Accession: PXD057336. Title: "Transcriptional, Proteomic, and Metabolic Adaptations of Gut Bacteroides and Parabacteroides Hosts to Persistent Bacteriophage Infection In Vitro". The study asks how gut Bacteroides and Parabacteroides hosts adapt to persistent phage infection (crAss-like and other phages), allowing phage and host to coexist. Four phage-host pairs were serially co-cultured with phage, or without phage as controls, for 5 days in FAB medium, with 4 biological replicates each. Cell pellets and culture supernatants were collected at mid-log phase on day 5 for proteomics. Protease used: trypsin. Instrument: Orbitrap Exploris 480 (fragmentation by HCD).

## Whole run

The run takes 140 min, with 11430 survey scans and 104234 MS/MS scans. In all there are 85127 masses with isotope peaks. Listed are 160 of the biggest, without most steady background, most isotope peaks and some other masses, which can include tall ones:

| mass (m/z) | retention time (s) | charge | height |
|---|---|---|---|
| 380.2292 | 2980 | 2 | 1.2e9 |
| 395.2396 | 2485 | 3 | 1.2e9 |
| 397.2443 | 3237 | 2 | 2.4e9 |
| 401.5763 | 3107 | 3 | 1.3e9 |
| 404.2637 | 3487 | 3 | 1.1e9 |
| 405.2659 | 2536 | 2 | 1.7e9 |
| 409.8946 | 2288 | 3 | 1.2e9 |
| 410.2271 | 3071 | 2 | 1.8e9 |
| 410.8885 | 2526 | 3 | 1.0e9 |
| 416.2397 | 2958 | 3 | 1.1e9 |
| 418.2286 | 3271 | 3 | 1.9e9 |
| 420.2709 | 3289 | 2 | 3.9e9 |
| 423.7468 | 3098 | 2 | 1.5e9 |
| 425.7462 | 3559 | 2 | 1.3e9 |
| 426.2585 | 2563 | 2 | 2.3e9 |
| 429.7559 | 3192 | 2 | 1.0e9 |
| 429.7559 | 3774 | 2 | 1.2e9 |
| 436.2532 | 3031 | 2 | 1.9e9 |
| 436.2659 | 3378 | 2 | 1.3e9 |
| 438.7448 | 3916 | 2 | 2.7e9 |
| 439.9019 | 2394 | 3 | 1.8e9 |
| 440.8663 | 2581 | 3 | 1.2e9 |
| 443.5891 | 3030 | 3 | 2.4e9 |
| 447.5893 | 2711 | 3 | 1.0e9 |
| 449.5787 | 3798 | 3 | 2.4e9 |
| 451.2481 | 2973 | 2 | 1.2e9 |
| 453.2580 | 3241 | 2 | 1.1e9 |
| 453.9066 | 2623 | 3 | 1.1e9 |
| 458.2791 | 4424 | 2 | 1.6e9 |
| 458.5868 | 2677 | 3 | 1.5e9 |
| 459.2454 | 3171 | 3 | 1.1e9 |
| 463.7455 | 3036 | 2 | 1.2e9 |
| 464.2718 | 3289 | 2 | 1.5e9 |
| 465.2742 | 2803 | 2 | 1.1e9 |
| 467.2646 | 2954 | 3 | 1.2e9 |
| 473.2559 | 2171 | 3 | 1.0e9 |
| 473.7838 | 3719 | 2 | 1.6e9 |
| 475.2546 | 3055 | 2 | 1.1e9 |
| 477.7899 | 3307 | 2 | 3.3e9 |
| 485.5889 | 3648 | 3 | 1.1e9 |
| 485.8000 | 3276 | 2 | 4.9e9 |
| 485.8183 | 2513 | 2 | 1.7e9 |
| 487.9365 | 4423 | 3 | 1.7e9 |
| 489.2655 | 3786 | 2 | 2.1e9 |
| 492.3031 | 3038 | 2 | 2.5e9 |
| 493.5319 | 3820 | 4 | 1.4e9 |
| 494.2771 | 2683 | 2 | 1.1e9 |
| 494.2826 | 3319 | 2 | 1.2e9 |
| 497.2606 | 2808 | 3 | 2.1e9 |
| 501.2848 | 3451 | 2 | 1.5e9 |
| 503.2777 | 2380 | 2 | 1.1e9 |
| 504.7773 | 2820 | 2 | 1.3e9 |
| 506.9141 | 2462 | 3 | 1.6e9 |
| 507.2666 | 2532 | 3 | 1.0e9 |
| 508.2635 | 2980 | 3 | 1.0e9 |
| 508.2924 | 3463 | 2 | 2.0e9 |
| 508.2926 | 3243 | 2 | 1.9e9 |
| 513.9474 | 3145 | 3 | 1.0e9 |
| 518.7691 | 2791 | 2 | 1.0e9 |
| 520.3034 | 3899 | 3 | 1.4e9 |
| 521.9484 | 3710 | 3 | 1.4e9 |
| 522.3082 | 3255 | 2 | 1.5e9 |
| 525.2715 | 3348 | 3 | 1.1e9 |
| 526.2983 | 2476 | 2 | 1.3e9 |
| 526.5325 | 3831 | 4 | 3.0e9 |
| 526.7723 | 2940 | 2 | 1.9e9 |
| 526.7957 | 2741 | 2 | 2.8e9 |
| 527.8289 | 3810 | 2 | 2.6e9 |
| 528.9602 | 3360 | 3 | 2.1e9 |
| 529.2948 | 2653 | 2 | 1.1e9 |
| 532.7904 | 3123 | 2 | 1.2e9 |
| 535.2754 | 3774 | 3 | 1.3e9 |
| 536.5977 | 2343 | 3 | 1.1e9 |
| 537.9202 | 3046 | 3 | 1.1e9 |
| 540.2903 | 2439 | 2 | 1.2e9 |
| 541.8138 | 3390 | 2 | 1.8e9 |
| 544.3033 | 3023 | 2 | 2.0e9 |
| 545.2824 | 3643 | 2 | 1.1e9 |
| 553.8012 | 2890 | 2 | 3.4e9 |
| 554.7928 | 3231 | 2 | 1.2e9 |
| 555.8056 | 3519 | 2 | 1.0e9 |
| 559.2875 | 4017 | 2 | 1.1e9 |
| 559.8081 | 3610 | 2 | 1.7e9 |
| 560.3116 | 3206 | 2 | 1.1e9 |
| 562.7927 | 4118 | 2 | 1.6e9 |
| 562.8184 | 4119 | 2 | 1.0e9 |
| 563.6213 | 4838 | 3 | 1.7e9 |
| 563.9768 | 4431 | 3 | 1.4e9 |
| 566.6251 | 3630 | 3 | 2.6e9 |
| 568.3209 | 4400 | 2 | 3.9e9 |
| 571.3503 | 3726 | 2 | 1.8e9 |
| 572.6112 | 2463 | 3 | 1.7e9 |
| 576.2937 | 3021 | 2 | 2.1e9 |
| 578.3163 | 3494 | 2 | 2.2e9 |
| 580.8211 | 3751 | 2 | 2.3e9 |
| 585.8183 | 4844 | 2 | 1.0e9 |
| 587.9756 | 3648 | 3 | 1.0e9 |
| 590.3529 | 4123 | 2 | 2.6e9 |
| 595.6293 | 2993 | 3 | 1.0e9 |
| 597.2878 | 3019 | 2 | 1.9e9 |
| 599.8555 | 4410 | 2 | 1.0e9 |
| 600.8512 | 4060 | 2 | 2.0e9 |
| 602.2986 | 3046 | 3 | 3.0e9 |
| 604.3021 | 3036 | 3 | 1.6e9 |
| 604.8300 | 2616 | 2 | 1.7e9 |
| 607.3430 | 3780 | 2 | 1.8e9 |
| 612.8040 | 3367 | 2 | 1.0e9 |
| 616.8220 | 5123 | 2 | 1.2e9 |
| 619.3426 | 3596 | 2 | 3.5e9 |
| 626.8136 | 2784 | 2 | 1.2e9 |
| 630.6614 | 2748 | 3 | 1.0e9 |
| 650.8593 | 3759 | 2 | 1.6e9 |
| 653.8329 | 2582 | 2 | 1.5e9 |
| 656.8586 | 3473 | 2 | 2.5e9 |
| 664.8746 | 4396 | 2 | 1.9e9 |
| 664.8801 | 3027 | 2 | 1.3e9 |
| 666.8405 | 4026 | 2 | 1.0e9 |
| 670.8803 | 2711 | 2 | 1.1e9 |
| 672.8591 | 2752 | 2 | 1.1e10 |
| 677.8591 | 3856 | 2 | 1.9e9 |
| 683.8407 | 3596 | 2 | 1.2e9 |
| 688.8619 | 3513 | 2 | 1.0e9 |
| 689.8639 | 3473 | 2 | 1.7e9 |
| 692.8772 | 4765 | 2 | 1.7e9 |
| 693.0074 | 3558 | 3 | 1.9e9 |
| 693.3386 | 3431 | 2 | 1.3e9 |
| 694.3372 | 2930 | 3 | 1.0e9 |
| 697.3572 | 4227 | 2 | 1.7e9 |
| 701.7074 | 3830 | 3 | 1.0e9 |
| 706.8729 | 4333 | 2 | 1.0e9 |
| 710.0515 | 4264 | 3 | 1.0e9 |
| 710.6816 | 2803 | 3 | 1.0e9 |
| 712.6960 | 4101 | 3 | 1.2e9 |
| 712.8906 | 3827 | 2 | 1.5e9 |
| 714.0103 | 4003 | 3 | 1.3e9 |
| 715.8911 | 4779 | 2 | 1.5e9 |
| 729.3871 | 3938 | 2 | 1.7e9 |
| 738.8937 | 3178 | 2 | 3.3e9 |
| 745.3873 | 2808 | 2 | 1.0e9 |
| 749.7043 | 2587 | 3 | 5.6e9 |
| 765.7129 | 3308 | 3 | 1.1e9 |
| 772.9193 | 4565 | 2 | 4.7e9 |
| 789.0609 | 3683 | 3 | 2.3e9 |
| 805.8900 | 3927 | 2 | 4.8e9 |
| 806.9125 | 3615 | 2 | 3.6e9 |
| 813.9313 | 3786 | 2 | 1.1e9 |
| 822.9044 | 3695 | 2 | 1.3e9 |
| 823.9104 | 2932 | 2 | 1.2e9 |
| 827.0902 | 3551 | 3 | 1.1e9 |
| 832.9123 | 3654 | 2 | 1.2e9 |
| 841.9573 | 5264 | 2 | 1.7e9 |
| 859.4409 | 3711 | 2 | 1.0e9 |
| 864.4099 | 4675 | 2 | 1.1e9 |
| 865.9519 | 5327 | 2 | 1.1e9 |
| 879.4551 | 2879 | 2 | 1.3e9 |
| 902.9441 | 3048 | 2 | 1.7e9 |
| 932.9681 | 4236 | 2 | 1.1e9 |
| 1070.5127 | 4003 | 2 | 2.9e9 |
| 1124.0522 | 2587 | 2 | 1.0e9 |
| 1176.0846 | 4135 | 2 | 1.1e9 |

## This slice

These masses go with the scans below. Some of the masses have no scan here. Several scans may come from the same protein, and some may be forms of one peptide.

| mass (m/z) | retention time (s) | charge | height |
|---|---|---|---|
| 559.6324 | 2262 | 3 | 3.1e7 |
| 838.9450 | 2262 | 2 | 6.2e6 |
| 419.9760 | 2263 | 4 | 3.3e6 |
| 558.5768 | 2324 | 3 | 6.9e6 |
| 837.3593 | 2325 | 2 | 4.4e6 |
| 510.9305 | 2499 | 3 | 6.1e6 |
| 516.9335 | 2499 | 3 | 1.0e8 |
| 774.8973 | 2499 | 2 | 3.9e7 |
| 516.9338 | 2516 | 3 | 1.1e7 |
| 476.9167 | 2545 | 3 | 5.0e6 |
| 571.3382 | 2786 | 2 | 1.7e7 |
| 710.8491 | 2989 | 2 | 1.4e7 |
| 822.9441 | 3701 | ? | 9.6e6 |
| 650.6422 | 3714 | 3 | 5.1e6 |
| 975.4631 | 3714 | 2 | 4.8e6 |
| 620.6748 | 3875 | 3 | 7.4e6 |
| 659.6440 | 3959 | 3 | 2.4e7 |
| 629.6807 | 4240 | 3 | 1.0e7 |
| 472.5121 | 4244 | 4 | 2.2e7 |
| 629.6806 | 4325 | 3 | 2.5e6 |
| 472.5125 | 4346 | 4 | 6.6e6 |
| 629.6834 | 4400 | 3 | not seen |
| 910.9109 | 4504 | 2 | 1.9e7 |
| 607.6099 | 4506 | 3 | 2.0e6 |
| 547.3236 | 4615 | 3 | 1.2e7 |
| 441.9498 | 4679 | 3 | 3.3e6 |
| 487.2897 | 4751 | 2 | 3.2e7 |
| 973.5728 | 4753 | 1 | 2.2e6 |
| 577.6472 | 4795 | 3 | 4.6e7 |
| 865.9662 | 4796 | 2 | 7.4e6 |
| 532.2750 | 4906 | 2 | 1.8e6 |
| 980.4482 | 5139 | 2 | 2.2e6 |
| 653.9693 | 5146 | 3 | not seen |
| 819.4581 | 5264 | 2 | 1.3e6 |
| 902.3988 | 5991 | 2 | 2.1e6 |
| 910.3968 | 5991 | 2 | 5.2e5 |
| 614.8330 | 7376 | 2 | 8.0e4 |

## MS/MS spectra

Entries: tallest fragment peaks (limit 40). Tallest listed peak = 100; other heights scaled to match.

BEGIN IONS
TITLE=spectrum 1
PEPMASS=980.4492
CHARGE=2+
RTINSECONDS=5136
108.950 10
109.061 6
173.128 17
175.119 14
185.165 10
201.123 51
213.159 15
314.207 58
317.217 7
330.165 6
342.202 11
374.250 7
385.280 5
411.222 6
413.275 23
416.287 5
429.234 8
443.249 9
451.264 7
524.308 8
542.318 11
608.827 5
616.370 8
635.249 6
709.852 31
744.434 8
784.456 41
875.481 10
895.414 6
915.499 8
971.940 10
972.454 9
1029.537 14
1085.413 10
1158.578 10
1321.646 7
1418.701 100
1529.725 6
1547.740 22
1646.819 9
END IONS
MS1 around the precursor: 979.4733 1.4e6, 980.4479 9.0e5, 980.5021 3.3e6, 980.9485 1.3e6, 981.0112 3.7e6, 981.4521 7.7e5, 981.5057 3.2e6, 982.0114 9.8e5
Match: (pyro)-QIDEC(cam)DNNLMQELAKR (prob. 90%)
Assignments: 175.119 y1, 374.250 y3, 616.370 y5, 744.434 y6, 875.481 y7, 608.827 y10++, 1085.413 b9, 971.940 parent-NH3++
Another precursor seems to contribute: TVIVEPYENMPAAEVGLK (2+, m/z 980.50): 201.123 b2, 314.207 b3, 317.217 y3, 413.275 b4, 416.287 y4, 542.318 b5, 784.456 y8, 915.499 y9, 1029.537 y10, 1158.578 y11, 1321.646 y12, 1418.701 y13, 1547.740 y14

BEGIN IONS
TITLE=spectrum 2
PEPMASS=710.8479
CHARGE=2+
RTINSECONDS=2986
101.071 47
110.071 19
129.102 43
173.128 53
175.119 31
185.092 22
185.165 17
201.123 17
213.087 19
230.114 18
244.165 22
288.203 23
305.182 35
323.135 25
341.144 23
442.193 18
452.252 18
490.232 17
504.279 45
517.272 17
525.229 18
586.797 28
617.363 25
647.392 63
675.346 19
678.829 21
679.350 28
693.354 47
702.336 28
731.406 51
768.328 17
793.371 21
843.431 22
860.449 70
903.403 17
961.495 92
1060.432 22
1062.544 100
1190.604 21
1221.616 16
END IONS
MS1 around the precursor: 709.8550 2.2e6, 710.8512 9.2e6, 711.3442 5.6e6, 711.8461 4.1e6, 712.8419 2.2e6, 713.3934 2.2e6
Match: ETQTTENLSELR (prob. 99%)
Assignments: 175.119 y1, 288.203 y2, 504.279 y4, 617.363 y5, 731.406 y6, 860.449 y7, 961.495 y8, 1062.544 y9, 1190.604 y10, 586.797 y10-H2O++, 213.087 b2-H2O, 341.144 b3-H2O, 442.193 b4-H2O, 702.336 parent-NH3++, 173.128 internal LS-CO, 201.123 internal LS, 230.114 internal TQ, 101.071 imm(Q)

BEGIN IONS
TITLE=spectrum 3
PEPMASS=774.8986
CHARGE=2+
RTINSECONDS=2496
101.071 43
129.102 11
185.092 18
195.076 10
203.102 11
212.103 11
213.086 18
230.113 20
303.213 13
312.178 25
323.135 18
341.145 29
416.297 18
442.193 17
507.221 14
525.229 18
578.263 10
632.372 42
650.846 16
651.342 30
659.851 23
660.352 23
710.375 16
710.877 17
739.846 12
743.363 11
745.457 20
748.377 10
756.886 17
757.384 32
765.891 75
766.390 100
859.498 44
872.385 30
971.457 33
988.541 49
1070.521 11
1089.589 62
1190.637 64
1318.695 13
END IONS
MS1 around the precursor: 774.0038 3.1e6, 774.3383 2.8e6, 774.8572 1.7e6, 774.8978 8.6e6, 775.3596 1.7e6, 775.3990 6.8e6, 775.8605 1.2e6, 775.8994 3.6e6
Relative to scan 2, the neutral mass is about 128.10 Da heavier. Shifted by that mass: that scan's y1 to 303.213 (y2 here), y2 to 416.297 (y3 here), y4 to 632.372 (y5 here), y5 to 745.457 (y6 here), y6 to 859.498 (y7 here).
Match: ETQTTENLSELRK (prob. 99%)
Assignments: 303.213 y2, 416.297 y3, 632.372 y5, 745.457 y6, 859.498 y7, 988.541 y8, 1089.589 y9, 1190.637 y10, 1318.695 y11, 659.851 y11++, 710.375 y12++, 129.102 y1-H2O, 650.846 y11-H2O++, 651.342 y11-NH3++, 213.086 b2-H2O, 341.145 b3-H2O, 442.193 b4-H2O, 203.102 a2, 765.891 parent-H2O++, 212.103 internal TQ-H2O, 230.113 internal TQ, 101.071 imm(Q), 660.352 y11++ 13C, 710.877 y12++ 13C, 766.390 parent-H2O++ 13C
Another precursor seems to contribute: APM(ox)YVVGETTGDHR (2+, m/z 774.86): 312.178 y2, 578.263 b5, 872.385 y8, 971.457 y9, 1070.521 y10

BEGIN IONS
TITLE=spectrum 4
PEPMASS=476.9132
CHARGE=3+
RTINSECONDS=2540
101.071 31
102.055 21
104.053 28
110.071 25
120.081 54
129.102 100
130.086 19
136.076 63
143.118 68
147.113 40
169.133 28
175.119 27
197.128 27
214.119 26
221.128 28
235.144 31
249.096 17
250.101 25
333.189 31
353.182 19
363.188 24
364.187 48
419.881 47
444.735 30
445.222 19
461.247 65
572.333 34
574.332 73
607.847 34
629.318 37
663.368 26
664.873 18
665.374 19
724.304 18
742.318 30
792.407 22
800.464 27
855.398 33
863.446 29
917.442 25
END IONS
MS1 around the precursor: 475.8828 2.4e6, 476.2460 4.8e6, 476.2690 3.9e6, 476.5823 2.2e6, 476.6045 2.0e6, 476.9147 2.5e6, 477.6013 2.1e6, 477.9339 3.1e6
Match: KEHDMTILQTGR (prob. 90%)
Assignments: 175.119 y1, 333.189 y3, 461.247 y4, 574.332 y5, 742.318 b6, 855.398 b7, 724.304 b6-H2O, 101.071 imm(Q), 102.055 imm(E), 104.053 imm(M), 110.071 imm(H)

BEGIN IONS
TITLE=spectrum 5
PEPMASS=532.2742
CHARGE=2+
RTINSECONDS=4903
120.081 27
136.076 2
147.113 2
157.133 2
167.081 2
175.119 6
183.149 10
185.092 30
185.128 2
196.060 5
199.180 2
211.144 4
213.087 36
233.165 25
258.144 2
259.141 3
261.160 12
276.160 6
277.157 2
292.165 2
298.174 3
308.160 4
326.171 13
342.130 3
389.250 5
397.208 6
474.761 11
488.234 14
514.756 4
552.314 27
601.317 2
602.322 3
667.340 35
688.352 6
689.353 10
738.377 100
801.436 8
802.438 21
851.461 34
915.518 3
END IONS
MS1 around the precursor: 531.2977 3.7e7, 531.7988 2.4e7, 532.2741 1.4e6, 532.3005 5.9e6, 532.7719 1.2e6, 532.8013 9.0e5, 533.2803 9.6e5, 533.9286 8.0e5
Match: (ac)-KPEDYITR (prob. 50%); else K(ac)PEDYITR (prob. 20%)
The fragments leave the site open.
Assignments, taking the likeliest candidate: 175.119 y1, 389.250 y3, 552.314 y4, 667.340 y5, 397.208 b3, 259.141 y2-NH3, 136.076 imm(Y)
Another precursor seems to contribute: FLLSLPDEK (2+, m/z 531.30): 147.113 y1, 261.160 b2, 488.234 y4, 601.317 y5, 688.352 y6, 801.436 y7

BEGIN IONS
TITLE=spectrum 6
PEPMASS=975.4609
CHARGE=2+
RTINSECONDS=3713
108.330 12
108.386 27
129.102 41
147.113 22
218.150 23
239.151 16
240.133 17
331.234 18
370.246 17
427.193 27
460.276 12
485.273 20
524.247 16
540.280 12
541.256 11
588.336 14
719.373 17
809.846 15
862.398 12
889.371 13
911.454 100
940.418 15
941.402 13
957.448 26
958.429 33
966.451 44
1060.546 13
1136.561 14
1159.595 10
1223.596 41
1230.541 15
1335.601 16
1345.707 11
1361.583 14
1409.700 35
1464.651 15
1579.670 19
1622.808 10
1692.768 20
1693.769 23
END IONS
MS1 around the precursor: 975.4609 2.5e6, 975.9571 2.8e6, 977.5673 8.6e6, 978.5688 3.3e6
Match: KQIDEC(cam)DNNLMQELAK selected as M+1 (prob. 99%)
Assignments: 147.113 y1, 218.150 y2, 331.234 y3, 460.276 y4, 588.336 y5, 719.373 y6, 1060.546 y9, 1335.601 y11, 1464.651 y12, 1579.670 y13, 1692.768 y14, 370.246 b3, 485.273 b4, 889.371 b7, 1230.541 b10, 1361.583 b11, 809.846 b13++, 129.102 y1-H2O, 239.151 b2-H2O, 240.133 b2-NH3, 966.451 parent-NH3++, 1693.769 y14 13C

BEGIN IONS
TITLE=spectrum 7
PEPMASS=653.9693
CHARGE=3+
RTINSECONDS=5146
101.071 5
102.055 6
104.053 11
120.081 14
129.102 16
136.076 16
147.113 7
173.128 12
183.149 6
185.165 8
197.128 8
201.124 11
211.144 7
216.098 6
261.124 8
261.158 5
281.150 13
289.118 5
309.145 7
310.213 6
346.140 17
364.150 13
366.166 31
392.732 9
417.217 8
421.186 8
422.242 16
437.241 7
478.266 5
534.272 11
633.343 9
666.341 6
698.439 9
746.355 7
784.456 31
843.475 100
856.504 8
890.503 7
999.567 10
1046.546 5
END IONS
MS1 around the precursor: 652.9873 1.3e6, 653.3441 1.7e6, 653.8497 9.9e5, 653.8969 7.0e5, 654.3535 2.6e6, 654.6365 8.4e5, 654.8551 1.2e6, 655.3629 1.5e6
Match: (pyro)-QIDEC(cam)DNNLMQELAKR (prob. 60%)
Assignments: 666.341 y11++, 746.355 y12++, 197.128 a2, 101.071 imm(Q), 102.055 imm(E), 104.053 imm(M)

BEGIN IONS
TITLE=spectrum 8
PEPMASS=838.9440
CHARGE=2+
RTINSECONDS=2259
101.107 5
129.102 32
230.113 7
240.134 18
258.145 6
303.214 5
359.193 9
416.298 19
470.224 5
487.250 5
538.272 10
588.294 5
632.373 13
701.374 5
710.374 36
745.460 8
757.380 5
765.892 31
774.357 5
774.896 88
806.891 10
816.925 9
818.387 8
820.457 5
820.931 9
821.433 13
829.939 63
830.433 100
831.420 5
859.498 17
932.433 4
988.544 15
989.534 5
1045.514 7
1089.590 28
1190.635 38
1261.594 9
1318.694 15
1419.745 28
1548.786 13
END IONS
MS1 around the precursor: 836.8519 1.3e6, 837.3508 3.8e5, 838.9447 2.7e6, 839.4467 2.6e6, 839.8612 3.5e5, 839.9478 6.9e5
Against scan 3, the neutral mass is about 128.09 Da heavier. Shared peaks include scan 3's y5, y6, y7, y8, y9, y10, y11 and y12++.
Match: KETQTTENLSELRK (prob. 99%)
Assignments: 303.214 y2, 416.298 y3, 632.373 y5, 745.460 y6, 859.498 y7, 988.544 y8, 1089.590 y9, 1190.635 y10, 1318.694 y11, 1419.745 y12, 710.374 y12++, 1548.786 y13, 774.896 y13++, 258.145 b2, 359.193 b3, 487.250 b4, 588.294 b5, 818.387 b7, 932.433 b8, 1045.514 b9, 1261.594 b11, 765.892 b13++, 129.102 y1-H2O, 701.374 y12-H2O++, 240.134 b2-H2O, 470.224 b4-NH3, 757.380 b13-NH3++, 101.107 a1, 829.939 parent-H2O++, 830.433 parent-NH3++, 230.113 internal TQ

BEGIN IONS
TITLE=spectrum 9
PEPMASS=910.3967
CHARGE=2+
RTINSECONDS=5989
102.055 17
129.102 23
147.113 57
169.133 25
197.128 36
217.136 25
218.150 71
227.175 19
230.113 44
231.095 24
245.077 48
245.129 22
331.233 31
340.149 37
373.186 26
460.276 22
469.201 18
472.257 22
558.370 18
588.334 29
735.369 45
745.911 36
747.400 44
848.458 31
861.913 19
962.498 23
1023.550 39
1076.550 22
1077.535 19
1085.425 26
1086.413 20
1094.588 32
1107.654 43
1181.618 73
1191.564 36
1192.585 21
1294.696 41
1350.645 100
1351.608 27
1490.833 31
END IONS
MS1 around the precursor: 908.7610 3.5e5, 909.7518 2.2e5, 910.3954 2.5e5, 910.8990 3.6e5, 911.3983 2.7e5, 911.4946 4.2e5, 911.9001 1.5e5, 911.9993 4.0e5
Match: (pyro)-QIDEC(cam)DNNLM(ox)QELAK (prob. 99%)
Assignments: 147.113 y1, 218.150 y2, 331.233 y3, 460.276 y4, 588.334 y5, 735.369 y6, 848.458 y7, 962.498 y8, 1076.550 y9, 1191.564 y10, 1351.608 y11, 340.149 b3, 1085.425 b9, 129.102 y1-H2O, 197.128 a2, 102.055 imm(E)

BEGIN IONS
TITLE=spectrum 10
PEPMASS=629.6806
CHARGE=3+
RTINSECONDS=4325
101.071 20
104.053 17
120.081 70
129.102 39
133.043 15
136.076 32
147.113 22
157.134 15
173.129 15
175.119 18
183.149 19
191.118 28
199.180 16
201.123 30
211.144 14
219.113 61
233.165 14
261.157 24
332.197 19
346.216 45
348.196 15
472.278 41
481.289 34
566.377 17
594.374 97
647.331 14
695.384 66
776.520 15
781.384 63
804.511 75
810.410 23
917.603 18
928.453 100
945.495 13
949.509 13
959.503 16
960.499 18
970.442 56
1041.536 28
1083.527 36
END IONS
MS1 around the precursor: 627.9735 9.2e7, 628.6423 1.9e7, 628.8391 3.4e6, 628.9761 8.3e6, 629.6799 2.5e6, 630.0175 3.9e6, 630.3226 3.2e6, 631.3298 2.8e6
Match: RIPNLPIIC(cam)DPSHIGGK (prob. 99%)
Assignments: 147.113 y1, 261.157 y3, 695.384 y7, 348.196 y7++, 810.410 y8, 970.442 y9, 1083.527 y10, 647.331 y12++, 481.289 b4, 594.374 b5, 346.216 b6++, 804.511 b7, 917.603 b8, 129.102 y1-H2O, 175.119 b3-H2O++, 566.377 a5, 776.520 a7, 183.149 internal IP-CO, 211.144 internal IP, 133.043 imm(C(cam))
Another precursor seems to contribute: FAIFGNTYQAK (2+, m/z 630.32): 219.113 b2, 332.197 b3, 781.384 y7, 928.453 y8, 1041.536 y9

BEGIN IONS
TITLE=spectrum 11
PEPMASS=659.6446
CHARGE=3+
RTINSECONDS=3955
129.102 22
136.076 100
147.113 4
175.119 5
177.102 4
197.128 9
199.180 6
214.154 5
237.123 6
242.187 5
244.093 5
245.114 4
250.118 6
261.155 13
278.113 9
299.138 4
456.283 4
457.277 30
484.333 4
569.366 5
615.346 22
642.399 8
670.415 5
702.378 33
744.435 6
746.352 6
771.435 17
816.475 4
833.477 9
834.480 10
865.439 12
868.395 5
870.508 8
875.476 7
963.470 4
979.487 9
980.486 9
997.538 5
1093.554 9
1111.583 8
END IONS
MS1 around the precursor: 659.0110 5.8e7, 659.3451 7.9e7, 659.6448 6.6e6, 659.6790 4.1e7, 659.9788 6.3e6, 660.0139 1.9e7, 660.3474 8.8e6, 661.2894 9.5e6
Relative to scan 1, the neutral mass is about 17.03 Da heavier. The peaks in common include that scan's y1, y6 and y7.
Match: QIDEC(cam)DNNLMQELAKR (prob. 90%)
Assignments: 175.119 y1, 744.435 y6, 875.476 y7, 746.352 y12++, 868.395 y14++, 214.154 a2
Another precursor seems to contribute: LKDVLTYYNYSGTPVNK (3+, m/z 659.01): 147.113 y1, 242.187 b2, 261.155 y2, 456.283 b4, 457.277 y4, 569.366 b5, 615.346 y6, 670.415 b6, 702.378 y7, 833.477 b7, 865.439 y8, 979.487 y9

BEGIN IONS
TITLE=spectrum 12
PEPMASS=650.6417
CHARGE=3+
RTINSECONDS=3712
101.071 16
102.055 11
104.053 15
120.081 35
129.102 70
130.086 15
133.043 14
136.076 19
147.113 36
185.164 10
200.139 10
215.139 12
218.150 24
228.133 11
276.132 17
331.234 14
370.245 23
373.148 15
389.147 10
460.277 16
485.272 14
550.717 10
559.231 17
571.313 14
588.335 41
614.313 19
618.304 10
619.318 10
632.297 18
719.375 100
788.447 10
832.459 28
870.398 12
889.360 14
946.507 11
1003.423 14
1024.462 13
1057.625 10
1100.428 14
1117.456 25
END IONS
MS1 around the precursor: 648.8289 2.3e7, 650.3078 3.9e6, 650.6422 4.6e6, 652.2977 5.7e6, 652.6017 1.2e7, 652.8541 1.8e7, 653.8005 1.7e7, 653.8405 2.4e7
Match: KQIDEC(cam)DNNLMQELAK selected as M+1 (prob. 99%)
Assignments: 147.113 y1, 218.150 y2, 331.234 y3, 460.277 y4, 588.335 y5, 719.375 y6, 832.459 y7, 946.507 y8, 370.245 b3, 485.272 b4, 614.313 b5, 1003.423 b8, 1117.456 b9, 559.231 b9++, 129.102 y1-H2O, 130.086 y1-NH3, 200.139 y2-H2O, 571.313 y5-NH3, 120.081 b2-H2O++, 1100.428 b9-NH3, 550.717 b9-NH3++, 228.133 internal NL, 389.147 internal MQE, 101.071 imm(Q), 102.055 imm(E), 104.053 imm(M), 133.043 imm(C(cam))

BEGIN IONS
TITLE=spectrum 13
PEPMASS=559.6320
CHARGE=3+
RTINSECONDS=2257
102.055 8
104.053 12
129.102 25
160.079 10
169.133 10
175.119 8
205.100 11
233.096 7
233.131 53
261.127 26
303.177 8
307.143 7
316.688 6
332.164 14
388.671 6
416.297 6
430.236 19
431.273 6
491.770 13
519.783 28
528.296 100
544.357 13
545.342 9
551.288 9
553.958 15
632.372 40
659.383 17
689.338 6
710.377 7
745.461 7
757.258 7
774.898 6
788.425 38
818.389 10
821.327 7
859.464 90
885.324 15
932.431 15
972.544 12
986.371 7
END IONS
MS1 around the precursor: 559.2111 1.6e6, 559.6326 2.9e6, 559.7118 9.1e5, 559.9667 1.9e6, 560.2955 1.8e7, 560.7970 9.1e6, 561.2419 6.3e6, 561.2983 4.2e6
The same neutral mass as scan 8, in a different charge state and at about the same time. Recurring here: scan 8's b7, b8, y3, y5, y6, y12++ and y13++.
Match: KETQTTENLSELRK (prob. 99%)
Assignments: 416.297 y3, 545.342 y4, 632.372 y5, 316.688 y5++, 745.461 y6, 710.377 y12++, 774.898 y13++, 689.338 b6, 818.389 b7, 932.431 b8, 129.102 y1-H2O, 553.958 parent-NH3+++, 102.055 imm(E)
Another precursor seems to contribute: M(ox)LAEDLKQR (2+, m/z 560.29): 175.119 y1, 261.127 b2, 303.177 y2, 332.164 b3, 431.273 y3, 544.357 y4, 659.383 y5, 788.425 y6, 859.464 y7, 972.544 y8

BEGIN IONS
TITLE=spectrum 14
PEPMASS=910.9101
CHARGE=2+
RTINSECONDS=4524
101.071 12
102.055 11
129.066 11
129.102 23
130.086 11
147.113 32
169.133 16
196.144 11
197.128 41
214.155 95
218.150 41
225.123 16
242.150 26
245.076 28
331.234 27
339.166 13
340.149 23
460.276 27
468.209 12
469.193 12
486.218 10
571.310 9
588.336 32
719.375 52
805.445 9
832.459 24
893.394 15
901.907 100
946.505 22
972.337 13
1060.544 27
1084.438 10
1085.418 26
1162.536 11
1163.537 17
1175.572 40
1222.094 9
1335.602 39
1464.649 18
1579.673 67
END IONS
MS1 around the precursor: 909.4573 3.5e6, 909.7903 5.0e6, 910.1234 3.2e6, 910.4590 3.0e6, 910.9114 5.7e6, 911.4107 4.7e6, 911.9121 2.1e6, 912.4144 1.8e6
Relative to scan 9, this peptide measures about 1.03 Da heavier. Shared peaks include scan 9's y1, y2, y3, y4 and y5.
Match: QIDEC(cam)DNNLMQELAK (prob. 99%)
Assignments: 147.113 y1, 218.150 y2, 331.234 y3, 460.276 y4, 588.336 y5, 719.375 y6, 832.459 y7, 946.505 y8, 1060.544 y9, 1175.572 y10, 1335.602 y11, 1464.649 y12, 1579.673 y13, 242.150 b2, 486.218 b4, 129.102 y1-H2O, 130.086 y1-NH3, 571.310 y5-NH3, 225.123 b2-NH3, 339.166 b3-H2O, 340.149 b3-NH3, 468.209 b4-H2O, 469.193 b4-NH3, 972.337 b8-NH3, 1084.438 b9-H2O, 1085.418 b9-NH3, 101.071 a1, 214.155 a2, 901.907 parent-H2O++, 245.076 internal DE, 102.055 imm(E)

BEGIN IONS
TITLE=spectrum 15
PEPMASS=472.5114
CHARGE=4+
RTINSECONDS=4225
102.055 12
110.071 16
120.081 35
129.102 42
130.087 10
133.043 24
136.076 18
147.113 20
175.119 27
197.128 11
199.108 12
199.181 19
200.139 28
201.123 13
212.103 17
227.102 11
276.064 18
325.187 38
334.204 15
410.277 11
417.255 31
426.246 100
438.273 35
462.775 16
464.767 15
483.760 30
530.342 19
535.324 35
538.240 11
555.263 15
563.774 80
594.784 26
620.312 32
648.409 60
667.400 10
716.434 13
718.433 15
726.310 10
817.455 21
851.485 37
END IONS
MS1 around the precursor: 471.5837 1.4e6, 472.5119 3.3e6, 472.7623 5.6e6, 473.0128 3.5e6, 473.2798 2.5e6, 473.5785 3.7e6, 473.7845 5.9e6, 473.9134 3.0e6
Match: IPNLPIIC(cam)DPSHIGGKR (prob. 98%)
Assignments: 175.119 y1, 417.255 y4, 530.342 y5, 667.400 y6, 334.204 y6++, 851.485 y8, 426.246 y8++, 483.760 y9++, 563.774 y10++, 620.312 y11++, 325.187 b3, 438.273 b4, 535.324 b5, 648.409 b6, 555.263 y10-NH3++, 410.277 a4, 212.103 internal PN, 276.064 internal C(cam)D, 110.071 imm(H), 133.043 imm(C(cam))

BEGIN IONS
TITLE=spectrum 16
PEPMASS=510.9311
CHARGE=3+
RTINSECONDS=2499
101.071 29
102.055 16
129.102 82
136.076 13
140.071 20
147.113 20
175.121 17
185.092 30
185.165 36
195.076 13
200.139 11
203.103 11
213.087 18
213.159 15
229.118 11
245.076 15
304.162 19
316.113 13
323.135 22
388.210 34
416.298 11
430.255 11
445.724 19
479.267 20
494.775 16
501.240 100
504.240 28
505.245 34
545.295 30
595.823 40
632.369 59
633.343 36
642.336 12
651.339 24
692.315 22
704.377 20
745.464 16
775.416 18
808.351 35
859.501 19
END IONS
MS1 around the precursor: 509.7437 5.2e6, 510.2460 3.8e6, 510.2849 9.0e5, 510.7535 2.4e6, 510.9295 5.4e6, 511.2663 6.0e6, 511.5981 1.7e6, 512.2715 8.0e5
Relative to scan 3, this peptide measures about 18.01 Da lighter. The peaks in common include that scan's y3, y5, y6 and y7.
Match: ET(-h2o)QTTENLSELRK (prob. 50%); else E(-h2o)TQTTENLSELRK (prob. 40%)
The fragments leave the site open.
Assignments, taking the likeliest candidate: 147.113 y1, 416.298 y3, 632.369 y5, 745.464 y6, 859.501 y7, 430.255 y7++, 494.775 y8++, 545.295 y9++, 595.823 y10++, 213.087 b2, 129.102 y1-H2O, 200.139 y3-NH3++, 651.339 y11-NH3++, 195.076 b2-H2O, 323.135 b3-H2O, 102.055 a1, 185.092 a2, 101.071 imm(Q)

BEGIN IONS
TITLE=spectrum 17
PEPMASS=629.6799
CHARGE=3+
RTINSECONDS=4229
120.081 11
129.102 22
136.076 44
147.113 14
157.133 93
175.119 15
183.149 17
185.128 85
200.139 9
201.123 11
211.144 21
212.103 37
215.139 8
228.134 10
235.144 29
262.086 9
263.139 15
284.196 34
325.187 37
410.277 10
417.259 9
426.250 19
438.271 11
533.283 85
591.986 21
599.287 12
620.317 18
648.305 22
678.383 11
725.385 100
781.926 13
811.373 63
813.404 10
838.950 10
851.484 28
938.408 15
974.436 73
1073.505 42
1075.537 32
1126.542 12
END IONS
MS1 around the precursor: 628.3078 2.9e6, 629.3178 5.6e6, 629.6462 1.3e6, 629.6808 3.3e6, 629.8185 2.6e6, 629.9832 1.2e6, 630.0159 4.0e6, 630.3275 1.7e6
Same neutral mass as scan 15, in a different charge state and at about the same time. The peaks in common include that scan's b3, b4, y1, y4, y8, y8++ and y11++.
Match: IPNLPIIC(cam)DPSHIGGKR (prob. 99%)
Assignments: 175.119 y1, 417.259 y4, 851.484 y8, 426.250 y8++, 1126.542 y10, 620.317 y11++, 725.385 y13++, 781.926 y14++, 838.950 y15++, 591.986 y16+++, 211.144 b2, 325.187 b3, 438.271 b4, 183.149 a2, 410.277 a4, 228.134 internal IGG, 599.287 internal PIIC(cam)D

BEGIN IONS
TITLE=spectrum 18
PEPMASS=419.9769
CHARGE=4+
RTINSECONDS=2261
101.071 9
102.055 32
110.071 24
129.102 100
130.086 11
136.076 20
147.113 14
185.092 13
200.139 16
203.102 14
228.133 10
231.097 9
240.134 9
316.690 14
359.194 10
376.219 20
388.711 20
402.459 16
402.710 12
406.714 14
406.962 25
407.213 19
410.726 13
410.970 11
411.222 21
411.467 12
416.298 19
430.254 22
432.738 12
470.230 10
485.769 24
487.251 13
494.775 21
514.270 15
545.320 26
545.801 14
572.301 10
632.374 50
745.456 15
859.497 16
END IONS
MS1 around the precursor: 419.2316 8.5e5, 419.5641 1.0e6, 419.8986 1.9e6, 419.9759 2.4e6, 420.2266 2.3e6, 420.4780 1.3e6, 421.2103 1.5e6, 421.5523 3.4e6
Same neutral mass as scan 13, at another charge and at about the same time. The peaks in common include scan 13's y3, y5, y5++ and y6.
Match: KETQTTENLSELRK (prob. 99%)
Assignments: 147.113 y1, 416.298 y3, 632.374 y5, 316.690 y5++, 745.456 y6, 859.497 y7, 430.254 y7++, 494.775 y8++, 359.194 b3, 487.251 b4, 129.102 y1-H2O, 130.086 y1-NH3, 200.139 y3-NH3++, 485.769 y8-H2O++, 240.134 b2-H2O, 101.071 imm(Q), 102.055 imm(E)

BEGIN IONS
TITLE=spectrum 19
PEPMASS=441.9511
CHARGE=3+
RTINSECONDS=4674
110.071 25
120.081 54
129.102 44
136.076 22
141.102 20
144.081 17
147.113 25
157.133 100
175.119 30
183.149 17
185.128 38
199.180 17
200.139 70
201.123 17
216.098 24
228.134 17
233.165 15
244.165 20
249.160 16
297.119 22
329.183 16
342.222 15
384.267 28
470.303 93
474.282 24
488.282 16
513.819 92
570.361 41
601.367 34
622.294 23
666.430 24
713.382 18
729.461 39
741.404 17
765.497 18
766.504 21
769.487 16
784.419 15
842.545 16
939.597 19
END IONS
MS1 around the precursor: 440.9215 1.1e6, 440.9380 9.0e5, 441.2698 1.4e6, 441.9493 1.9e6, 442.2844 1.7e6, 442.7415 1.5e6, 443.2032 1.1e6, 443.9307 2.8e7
Match: ALISPLKLEALR (prob. 99%)
Assignments: 175.119 y1, 488.282 y4, 601.367 y5, 729.461 y6, 842.545 y7, 939.597 y8, 470.303 y8++, 513.819 y9++, 570.361 y10++, 185.128 b2, 157.133 a2, 201.123 internal IS

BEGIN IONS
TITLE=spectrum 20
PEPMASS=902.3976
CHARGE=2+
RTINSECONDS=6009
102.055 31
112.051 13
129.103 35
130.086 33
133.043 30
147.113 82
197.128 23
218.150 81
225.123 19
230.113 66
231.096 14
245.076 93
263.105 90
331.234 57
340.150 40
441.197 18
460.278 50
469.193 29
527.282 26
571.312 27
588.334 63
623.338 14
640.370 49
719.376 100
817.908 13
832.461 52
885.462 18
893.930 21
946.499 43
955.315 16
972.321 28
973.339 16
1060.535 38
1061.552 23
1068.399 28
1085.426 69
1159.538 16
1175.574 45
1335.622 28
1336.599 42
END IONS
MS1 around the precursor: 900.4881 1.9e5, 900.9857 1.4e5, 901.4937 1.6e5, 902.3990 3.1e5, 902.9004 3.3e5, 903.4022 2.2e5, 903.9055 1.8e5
Relative to scan 9, the neutral mass is about 16.00 Da lighter. Recurring here: that scan's b3, b9, y1, y2, y3, y4 and y5. Moved by the same mass: that scan's y6 to 719.376, y7 to 832.461, y8 to 946.499, y10 to 1175.574.
Match: (pyro)-QIDEC(cam)DNNLMQELAK (prob. 99%)
Assignments: 147.113 y1, 218.150 y2, 331.234 y3, 460.278 y4, 588.334 y5, 719.376 y6, 832.461 y7, 946.499 y8, 1175.574 y10, 225.123 b2, 340.150 b3, 469.193 b4, 1085.426 b9, 129.103 y1-H2O, 130.086 y1-NH3, 571.312 y5-NH3, 955.315 b8-NH3, 1068.399 b9-NH3, 197.128 a2, 441.197 a4, 245.076 internal DE, 102.055 imm(E), 133.043 imm(C(cam))

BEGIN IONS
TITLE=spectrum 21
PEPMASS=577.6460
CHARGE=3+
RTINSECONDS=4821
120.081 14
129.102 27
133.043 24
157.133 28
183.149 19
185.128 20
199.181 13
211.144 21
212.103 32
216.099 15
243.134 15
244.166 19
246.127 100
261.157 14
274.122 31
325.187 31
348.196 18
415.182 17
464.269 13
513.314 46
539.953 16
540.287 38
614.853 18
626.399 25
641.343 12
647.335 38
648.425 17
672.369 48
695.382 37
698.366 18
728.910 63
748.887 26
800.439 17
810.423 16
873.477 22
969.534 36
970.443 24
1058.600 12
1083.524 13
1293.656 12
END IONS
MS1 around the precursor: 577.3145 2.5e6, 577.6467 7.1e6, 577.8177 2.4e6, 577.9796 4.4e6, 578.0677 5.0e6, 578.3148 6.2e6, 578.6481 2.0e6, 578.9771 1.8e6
Relative to scan 15, this peptide measures about 156.10 Da lighter. Shared peaks include that scan's b3. Moved by the same mass, divided by the ion's charge: scan 15's y4 to 261.157 (y3 here), y8 to 695.382 (y7 here), y8++ to 348.196 (y7++ here).
Match: IPNLPIIC(cam)DPSHIGGK (prob. 99%)
Assignments: 261.157 y3, 695.382 y7, 348.196 y7++, 970.443 y9, 1083.524 y10, 1293.656 y12, 647.335 y12++, 539.953 y15+++, 211.144 b2, 325.187 b3, 129.102 y1-H2O, 183.149 a2, 133.043 imm(C(cam))

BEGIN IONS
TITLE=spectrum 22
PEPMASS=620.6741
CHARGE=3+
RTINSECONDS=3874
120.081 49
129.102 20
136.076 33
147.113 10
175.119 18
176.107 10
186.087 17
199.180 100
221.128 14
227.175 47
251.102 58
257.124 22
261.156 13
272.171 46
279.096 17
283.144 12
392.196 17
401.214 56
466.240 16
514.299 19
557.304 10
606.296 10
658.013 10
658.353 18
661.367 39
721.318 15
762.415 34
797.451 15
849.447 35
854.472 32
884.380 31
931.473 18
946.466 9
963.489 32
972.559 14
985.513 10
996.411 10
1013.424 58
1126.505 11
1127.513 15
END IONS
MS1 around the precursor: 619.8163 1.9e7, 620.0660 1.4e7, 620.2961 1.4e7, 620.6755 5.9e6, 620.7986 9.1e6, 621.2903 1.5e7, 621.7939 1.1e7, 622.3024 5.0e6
Match: FTNNNALLNTVNQIKR (prob. 60%)
Assignments: 175.119 y1, 972.559 y8, 797.451 y14-H2O++, 221.128 a2, 120.081 imm(F)
Another precursor seems to contribute: LLEYDDVMNK (2+, m/z 620.30): 147.113 y1, 227.175 b2, 261.156 y2, 392.196 y3, 606.296 y5, 721.318 y6, 884.380 y7, 1013.424 y8, 1126.505 y9

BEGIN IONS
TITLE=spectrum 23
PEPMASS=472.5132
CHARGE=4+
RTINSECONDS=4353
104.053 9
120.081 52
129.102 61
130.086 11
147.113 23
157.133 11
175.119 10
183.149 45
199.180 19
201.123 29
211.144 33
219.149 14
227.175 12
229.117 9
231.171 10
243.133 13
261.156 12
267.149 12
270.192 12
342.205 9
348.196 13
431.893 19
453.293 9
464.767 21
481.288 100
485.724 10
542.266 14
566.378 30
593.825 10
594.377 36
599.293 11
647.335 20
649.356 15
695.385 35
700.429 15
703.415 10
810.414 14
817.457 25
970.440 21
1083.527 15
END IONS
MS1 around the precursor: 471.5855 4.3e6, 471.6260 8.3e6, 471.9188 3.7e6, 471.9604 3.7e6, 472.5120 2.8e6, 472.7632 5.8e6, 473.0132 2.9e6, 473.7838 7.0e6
The same neutral mass as scan 10, at another charge and at about the same time. Recurring here: scan 10's y1, y3, y7, y7++, y8, y9, y10 and y12++.
Match: RIPNLPIIC(cam)DPSHIGGK (prob. 99%)
Assignments: 147.113 y1, 261.156 y3, 695.385 y7, 348.196 y7++, 810.414 y8, 970.440 y9, 485.724 y9++, 1083.527 y10, 542.266 y10++, 647.335 y12++, 431.893 y12+++, 270.192 b2, 481.288 b4, 594.377 b5, 129.102 y1-H2O, 130.086 y1-NH3, 175.119 b3-H2O++, 453.293 a4, 566.378 a5, 183.149 internal IP-CO, 199.180 internal II-CO, 211.144 internal IP, 227.175 internal II

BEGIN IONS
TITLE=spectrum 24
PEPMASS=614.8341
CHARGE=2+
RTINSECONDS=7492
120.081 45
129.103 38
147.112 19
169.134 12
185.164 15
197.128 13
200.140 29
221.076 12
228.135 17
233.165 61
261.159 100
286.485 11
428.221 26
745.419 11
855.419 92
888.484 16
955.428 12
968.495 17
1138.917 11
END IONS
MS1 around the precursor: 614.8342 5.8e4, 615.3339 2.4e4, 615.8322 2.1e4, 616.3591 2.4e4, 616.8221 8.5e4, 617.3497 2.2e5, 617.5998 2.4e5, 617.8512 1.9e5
Match: no peptide assigned

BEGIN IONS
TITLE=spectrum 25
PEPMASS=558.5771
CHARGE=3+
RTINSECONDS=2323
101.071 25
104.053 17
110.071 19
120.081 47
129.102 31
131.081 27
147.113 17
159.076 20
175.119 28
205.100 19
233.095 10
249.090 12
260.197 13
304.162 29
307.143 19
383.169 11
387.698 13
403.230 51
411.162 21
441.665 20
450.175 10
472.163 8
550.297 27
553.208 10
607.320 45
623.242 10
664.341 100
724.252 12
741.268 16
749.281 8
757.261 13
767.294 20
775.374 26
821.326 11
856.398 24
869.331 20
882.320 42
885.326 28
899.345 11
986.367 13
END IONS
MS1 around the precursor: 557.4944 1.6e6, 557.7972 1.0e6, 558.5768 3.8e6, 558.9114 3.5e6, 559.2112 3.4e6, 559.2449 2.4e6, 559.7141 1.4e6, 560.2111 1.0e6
Match: SADHPDSGDQGGFVER (prob. 99%)
Assignments: 175.119 y1, 304.162 y2, 403.230 y3, 550.297 y4, 607.320 y5, 664.341 y6, 159.076 b2, 411.162 b4, 623.242 b6, 767.294 b8, 882.320 b9, 441.665 b9++, 775.374 y7-NH3, 387.698 y7-H2O++, 749.281 b8-H2O, 131.081 a2, 383.169 a4, 101.071 imm(Q), 110.071 imm(H), 120.081 imm(F)

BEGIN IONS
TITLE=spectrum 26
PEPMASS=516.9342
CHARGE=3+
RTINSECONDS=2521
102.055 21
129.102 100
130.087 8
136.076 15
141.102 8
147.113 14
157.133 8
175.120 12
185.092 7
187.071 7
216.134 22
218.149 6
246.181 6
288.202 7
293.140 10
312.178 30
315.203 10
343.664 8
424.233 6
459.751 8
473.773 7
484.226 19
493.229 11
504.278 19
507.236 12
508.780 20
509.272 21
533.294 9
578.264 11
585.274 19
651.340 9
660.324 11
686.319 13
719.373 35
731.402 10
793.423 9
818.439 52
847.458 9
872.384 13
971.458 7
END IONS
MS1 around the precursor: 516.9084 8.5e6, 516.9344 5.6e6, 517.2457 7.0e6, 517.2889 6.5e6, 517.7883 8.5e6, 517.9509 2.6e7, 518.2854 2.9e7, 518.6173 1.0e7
Compared with scan 8, the neutral mass is about 128.09 Da lighter. Moved by the same mass: that scan's y2 to 175.120 (y1 here), y3 to 288.202 (y2 here), y5 to 504.278 (y4 here), y7 to 731.402 (y6 here).
Match: KETQTTENLSELR (prob. 85%)
Assignments: 175.120 y1, 288.202 y2, 504.278 y4, 731.402 y6, 102.055 imm(E)
Another precursor seems to contribute: APM(ox)YVVGETTGDHR (3+, m/z 516.91): 312.178 y2, 484.226 y4, 578.264 b5, 585.274 y5, 686.319 y6, 872.384 y8, 971.458 y9

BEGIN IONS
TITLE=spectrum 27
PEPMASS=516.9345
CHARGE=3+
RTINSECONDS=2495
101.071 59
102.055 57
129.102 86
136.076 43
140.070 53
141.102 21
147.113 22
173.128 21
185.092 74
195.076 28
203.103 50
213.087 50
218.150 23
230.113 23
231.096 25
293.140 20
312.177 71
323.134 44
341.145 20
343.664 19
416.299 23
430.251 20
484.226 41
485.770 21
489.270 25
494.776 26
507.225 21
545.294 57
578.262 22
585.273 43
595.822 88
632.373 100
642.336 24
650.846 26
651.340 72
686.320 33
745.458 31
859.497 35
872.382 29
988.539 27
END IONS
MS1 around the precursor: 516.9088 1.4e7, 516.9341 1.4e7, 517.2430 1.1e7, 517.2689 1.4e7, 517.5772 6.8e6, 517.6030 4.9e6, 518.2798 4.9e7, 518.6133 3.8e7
The same neutral mass as scan 3, in a different charge state and at about the same time. The peaks in common include scan 3's y3, y5, y6, y7 and y8.
Match: ETQTTENLSELRK (prob. 99%)
Assignments: 147.113 y1, 416.299 y3, 632.373 y5, 745.458 y6, 859.497 y7, 430.251 y7++, 988.539 y8, 494.776 y8++, 545.294 y9++, 595.822 y10++, 231.096 b2, 129.102 y1-H2O, 485.770 y8-H2O++, 650.846 y11-H2O++, 651.340 y11-NH3++, 213.087 b2-H2O, 341.145 b3-H2O, 102.055 a1, 203.103 a2, 230.113 internal TQ, 101.071 imm(Q)
Another precursor seems to contribute: APM(ox)YVVGETTGDHR (3+, m/z 516.91): 312.177 y2, 484.226 y4, 578.262 b5, 585.273 y5, 686.320 y6, 872.382 y8

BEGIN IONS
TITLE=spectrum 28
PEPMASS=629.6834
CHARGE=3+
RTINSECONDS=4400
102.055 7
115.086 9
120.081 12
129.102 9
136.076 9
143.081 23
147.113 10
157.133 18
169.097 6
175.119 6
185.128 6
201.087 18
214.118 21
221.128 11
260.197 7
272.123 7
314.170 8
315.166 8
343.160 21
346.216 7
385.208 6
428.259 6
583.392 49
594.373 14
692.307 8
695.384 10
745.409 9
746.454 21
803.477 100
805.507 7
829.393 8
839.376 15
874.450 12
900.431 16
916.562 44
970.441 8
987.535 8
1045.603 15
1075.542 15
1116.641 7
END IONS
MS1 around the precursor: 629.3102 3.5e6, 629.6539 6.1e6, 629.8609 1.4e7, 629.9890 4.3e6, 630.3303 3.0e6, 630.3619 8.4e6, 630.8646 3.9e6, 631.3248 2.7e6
The same neutral mass as scan 23, at another charge. Recurring here: scan 23's b5, y1, y7 and y9.
Match: RIPNLPIIC(cam)DPSHIGGK (prob. 90%)
Assignments: 147.113 y1, 695.384 y7, 970.441 y9, 594.373 b5, 346.216 b6++, 129.102 y1-H2O, 175.119 b3-H2O++
Another precursor seems to contribute: AAAELGYPVIVR (2+, m/z 629.86): 143.081 b2, 214.118 b3, 343.160 b4, 583.392 y5, 746.454 y6, 803.477 y7, 916.562 y8, 1045.603 y9, 1116.641 y10

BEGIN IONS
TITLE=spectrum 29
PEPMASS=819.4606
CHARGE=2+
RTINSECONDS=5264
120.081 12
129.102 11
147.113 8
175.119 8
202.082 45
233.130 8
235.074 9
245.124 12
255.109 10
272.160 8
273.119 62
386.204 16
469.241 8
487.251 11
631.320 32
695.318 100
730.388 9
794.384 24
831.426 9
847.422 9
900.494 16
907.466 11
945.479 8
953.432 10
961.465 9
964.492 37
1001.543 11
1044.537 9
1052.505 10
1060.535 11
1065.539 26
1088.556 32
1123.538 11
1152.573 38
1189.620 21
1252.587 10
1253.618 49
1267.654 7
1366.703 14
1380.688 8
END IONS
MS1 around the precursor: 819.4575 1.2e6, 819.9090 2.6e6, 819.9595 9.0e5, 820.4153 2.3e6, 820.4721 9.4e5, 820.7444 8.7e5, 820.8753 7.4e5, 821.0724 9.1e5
Match: no confident match
Several fragments fit a peptide of similar m/z: NSALTSTGLVPFM(ox)ER (2+, m/z 819.91): 175.119 y1, 202.082 b2, 273.119 b3, 386.204 b4, 487.251 b5, 695.318 y5, 794.384 y6, 907.466 y7, 964.492 y8, 1065.539 y9, 1152.573 y10, 1253.618 y11, 1366.703 y12

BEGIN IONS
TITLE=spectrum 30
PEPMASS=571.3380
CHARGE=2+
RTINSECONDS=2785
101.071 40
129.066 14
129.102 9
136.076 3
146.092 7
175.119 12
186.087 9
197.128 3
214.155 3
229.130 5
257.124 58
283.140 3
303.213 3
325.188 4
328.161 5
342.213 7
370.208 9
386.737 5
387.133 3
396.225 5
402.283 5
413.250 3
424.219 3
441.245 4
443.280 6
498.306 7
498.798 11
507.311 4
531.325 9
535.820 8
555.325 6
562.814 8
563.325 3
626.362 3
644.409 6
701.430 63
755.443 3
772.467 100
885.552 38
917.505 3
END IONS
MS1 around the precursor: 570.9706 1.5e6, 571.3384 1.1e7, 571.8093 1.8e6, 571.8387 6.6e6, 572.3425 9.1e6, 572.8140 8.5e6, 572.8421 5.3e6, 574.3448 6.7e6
Match: LQQAGLKDIR (prob. 80%); else QLQAGLKDIR (prob. 15%)
The order of two neighbouring residues is in doubt.
Assignments, taking the likeliest candidate: 175.119 y1, 531.325 y4, 644.409 y5, 701.430 y6, 772.467 y7, 386.737 y7++, 370.208 b3, 441.245 b4, 755.443 y7-NH3, 424.219 b4-NH3, 214.155 a2, 342.213 a3, 413.250 a4, 129.066 internal AG, 229.130 internal QQ-CO, 257.124 internal QQ, 328.161 internal QQA, 101.071 imm(Q)

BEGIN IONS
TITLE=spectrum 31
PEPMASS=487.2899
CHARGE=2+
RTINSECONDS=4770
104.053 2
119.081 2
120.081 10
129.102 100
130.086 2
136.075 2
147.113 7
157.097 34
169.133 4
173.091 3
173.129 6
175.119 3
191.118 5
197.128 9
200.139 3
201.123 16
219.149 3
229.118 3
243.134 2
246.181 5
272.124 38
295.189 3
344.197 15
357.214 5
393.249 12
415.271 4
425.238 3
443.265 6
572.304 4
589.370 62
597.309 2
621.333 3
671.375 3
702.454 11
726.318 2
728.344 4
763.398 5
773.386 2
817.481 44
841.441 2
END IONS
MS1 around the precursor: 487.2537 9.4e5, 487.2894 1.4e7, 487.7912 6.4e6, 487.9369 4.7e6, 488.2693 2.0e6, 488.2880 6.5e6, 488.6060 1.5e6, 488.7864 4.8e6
Match: GVDIPVFVK (prob. 99%)
Assignments: 147.113 y1, 246.181 y2, 393.249 y3, 589.370 y5, 295.189 y5++, 702.454 y6, 817.481 y7, 157.097 b2, 272.124 b3, 130.086 y1-NH3, 129.102 a2, 169.133 internal PV-CO, 197.128 internal PV, 201.123 internal DI-CO, 229.118 internal DI, 344.197 internal PVF, 425.238 internal VDIP, 443.265 internal PVFV, 120.081 imm(F)

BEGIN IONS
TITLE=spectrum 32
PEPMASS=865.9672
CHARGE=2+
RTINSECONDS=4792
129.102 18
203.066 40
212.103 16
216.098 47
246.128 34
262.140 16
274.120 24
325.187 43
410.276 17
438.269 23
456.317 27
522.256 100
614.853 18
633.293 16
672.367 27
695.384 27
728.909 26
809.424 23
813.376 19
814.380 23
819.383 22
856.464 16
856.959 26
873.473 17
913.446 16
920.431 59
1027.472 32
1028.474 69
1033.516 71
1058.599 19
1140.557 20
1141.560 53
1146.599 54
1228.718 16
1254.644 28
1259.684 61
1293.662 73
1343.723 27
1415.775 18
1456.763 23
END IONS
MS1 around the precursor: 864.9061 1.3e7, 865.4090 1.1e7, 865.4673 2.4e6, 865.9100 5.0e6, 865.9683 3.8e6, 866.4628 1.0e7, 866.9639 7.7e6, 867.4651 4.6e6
The same neutral mass as scan 21, at another charge and at about the same time. Recurring here: that scan's b3, y7 and y12.
Match: IPNLPIIC(cam)DPSHIGGK (prob. 90%)
Assignments: 695.384 y7, 1293.662 y12, 809.424 y15++, 325.187 b3, 438.269 b4, 129.102 y1-H2O, 410.276 a4, 856.959 parent-H2O++
Another precursor seems to contribute: NTTGVLLLTNDGDLASK (2+, m/z 866.46): 216.098 b2, 819.383 y8, 920.431 y9, 1033.516 y10, 1146.599 y11, 1259.684 y12, 1415.775 y14

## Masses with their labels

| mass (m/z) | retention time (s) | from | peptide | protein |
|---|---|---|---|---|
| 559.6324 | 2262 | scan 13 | KETQTTENLSELRK | chorismate mutase (A0A6N2XJQ2) |
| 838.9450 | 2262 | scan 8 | KETQTTENLSELRK | chorismate mutase (A0A6N2XJQ2) |
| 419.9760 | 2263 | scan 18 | KETQTTENLSELRK | chorismate mutase (A0A6N2XJQ2) |
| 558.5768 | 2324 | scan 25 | SADHPDSGDQGGFVER | SusC/RagA family TonB-linked outer membrane protein (A0AAQ0LKD2) |
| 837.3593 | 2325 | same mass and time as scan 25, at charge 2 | SADHPDSGDQGGFVER | SusC/RagA family TonB-linked outer membrane protein (A0AAQ0LKD2) |
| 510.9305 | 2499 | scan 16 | ET(-h2o)QTTENLSELRK (site uncertain) | chorismate mutase (A0A6N2XJQ2) |
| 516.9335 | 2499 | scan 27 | ETQTTENLSELRK | chorismate mutase (A0A6N2XJQ2) |
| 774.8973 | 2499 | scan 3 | ETQTTENLSELRK | chorismate mutase (A0A6N2XJQ2) |
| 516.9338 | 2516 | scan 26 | KETQTTENLSELR | chorismate mutase (A0A6N2XJQ2) |
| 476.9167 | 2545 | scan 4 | KEHDMTILQTGR | chorismate mutase (A0A6N2XJQ2) |
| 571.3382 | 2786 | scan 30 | LQQAGLKDIR (uncertain) | a variant or close relative of chorismate mutase (A0A6N2XJQ2), if the peptide is right |
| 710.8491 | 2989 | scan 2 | ETQTTENLSELR | chorismate mutase (A0A6N2XJQ2) |
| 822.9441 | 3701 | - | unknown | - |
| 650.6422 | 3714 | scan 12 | KQIDEC(cam)DNNLMQELAK selected as M+1 | chorismate mutase (A0A6N2XJQ2) |
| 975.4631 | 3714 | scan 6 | KQIDEC(cam)DNNLMQELAK selected as M+1 | chorismate mutase (A0A6N2XJQ2) |
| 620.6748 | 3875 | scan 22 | FTNNNALLNTVNQIKR (uncertain) | SusC/RagA family TonB-linked outer membrane protein (A0AAQ0LKD2), if the peptide is right |
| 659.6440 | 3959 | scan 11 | QIDEC(cam)DNNLMQELAKR | chorismate mutase (A0A6N2XJQ2) |
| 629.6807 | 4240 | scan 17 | IPNLPIIC(cam)DPSHIGGKR | chorismate mutase (A0A6N2XJQ2) |
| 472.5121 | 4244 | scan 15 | IPNLPIIC(cam)DPSHIGGKR | chorismate mutase (A0A6N2XJQ2) |
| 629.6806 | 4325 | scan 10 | RIPNLPIIC(cam)DPSHIGGK | chorismate mutase (A0A6N2XJQ2) |
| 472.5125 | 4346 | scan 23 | RIPNLPIIC(cam)DPSHIGGK | chorismate mutase (A0A6N2XJQ2) |
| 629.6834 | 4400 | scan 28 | RIPNLPIIC(cam)DPSHIGGK | chorismate mutase (A0A6N2XJQ2) |
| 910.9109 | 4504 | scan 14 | QIDEC(cam)DNNLMQELAK | chorismate mutase (A0A6N2XJQ2) |
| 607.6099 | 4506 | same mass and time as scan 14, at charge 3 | QIDEC(cam)DNNLMQELAK | chorismate mutase (A0A6N2XJQ2) |
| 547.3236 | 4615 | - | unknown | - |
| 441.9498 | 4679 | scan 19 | ALISPLKLEALR | SusC/RagA family TonB-linked outer membrane protein (A0AAQ0LKD2) |
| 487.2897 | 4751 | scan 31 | GVDIPVFVK | chorismate mutase (A0A6N2XJQ2) |
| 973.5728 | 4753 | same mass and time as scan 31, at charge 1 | GVDIPVFVK | chorismate mutase (A0A6N2XJQ2) |
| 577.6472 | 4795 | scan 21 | IPNLPIIC(cam)DPSHIGGK | chorismate mutase (A0A6N2XJQ2) |
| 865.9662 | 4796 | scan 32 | IPNLPIIC(cam)DPSHIGGK | chorismate mutase (A0A6N2XJQ2) |
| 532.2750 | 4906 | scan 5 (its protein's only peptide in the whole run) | (ac)-KPEDYITR (only a guess) | rocD2, if the peptide is right (rests on one peptide) |
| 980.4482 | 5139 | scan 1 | (pyro)-QIDEC(cam)DNNLMQELAKR | chorismate mutase (A0A6N2XJQ2) |
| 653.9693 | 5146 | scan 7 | (pyro)-QIDEC(cam)DNNLMQELAKR (uncertain) | chorismate mutase (A0A6N2XJQ2), if the peptide is right |
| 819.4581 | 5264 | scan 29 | unknown | - |
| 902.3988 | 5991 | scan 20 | (pyro)-QIDEC(cam)DNNLMQELAK | chorismate mutase (A0A6N2XJQ2) |
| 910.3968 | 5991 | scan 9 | (pyro)-QIDEC(cam)DNNLM(ox)QELAK | chorismate mutase (A0A6N2XJQ2) |
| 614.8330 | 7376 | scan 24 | unknown | - |

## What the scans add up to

- Scans 1, 2, 3, 4, 6, 8, 9, 10, 11, 12, 13, 14, 15, 16, 17, 18, 20, 21, 23, 26, 27, 28, 31 and 32: 12 peptides of chorismate mutase (aroF_2, A0A6N2XJQ2, Bacteroides intestinalis). These scans cover residues 127-135, 190-207, 260-289 and 301-312 of its 355 residues. Scans 7 and 30 may belong here too.
- Scans 19 and 25: 2 peptides of SusC/RagA family TonB-linked outer membrane protein (DWX27_19095, A0AAQ0LKD2, Bacteroides intestinalis). These scans cover residues 580-595 and 1068-1079 of its 1117 residues. Scan 22 may belong here too.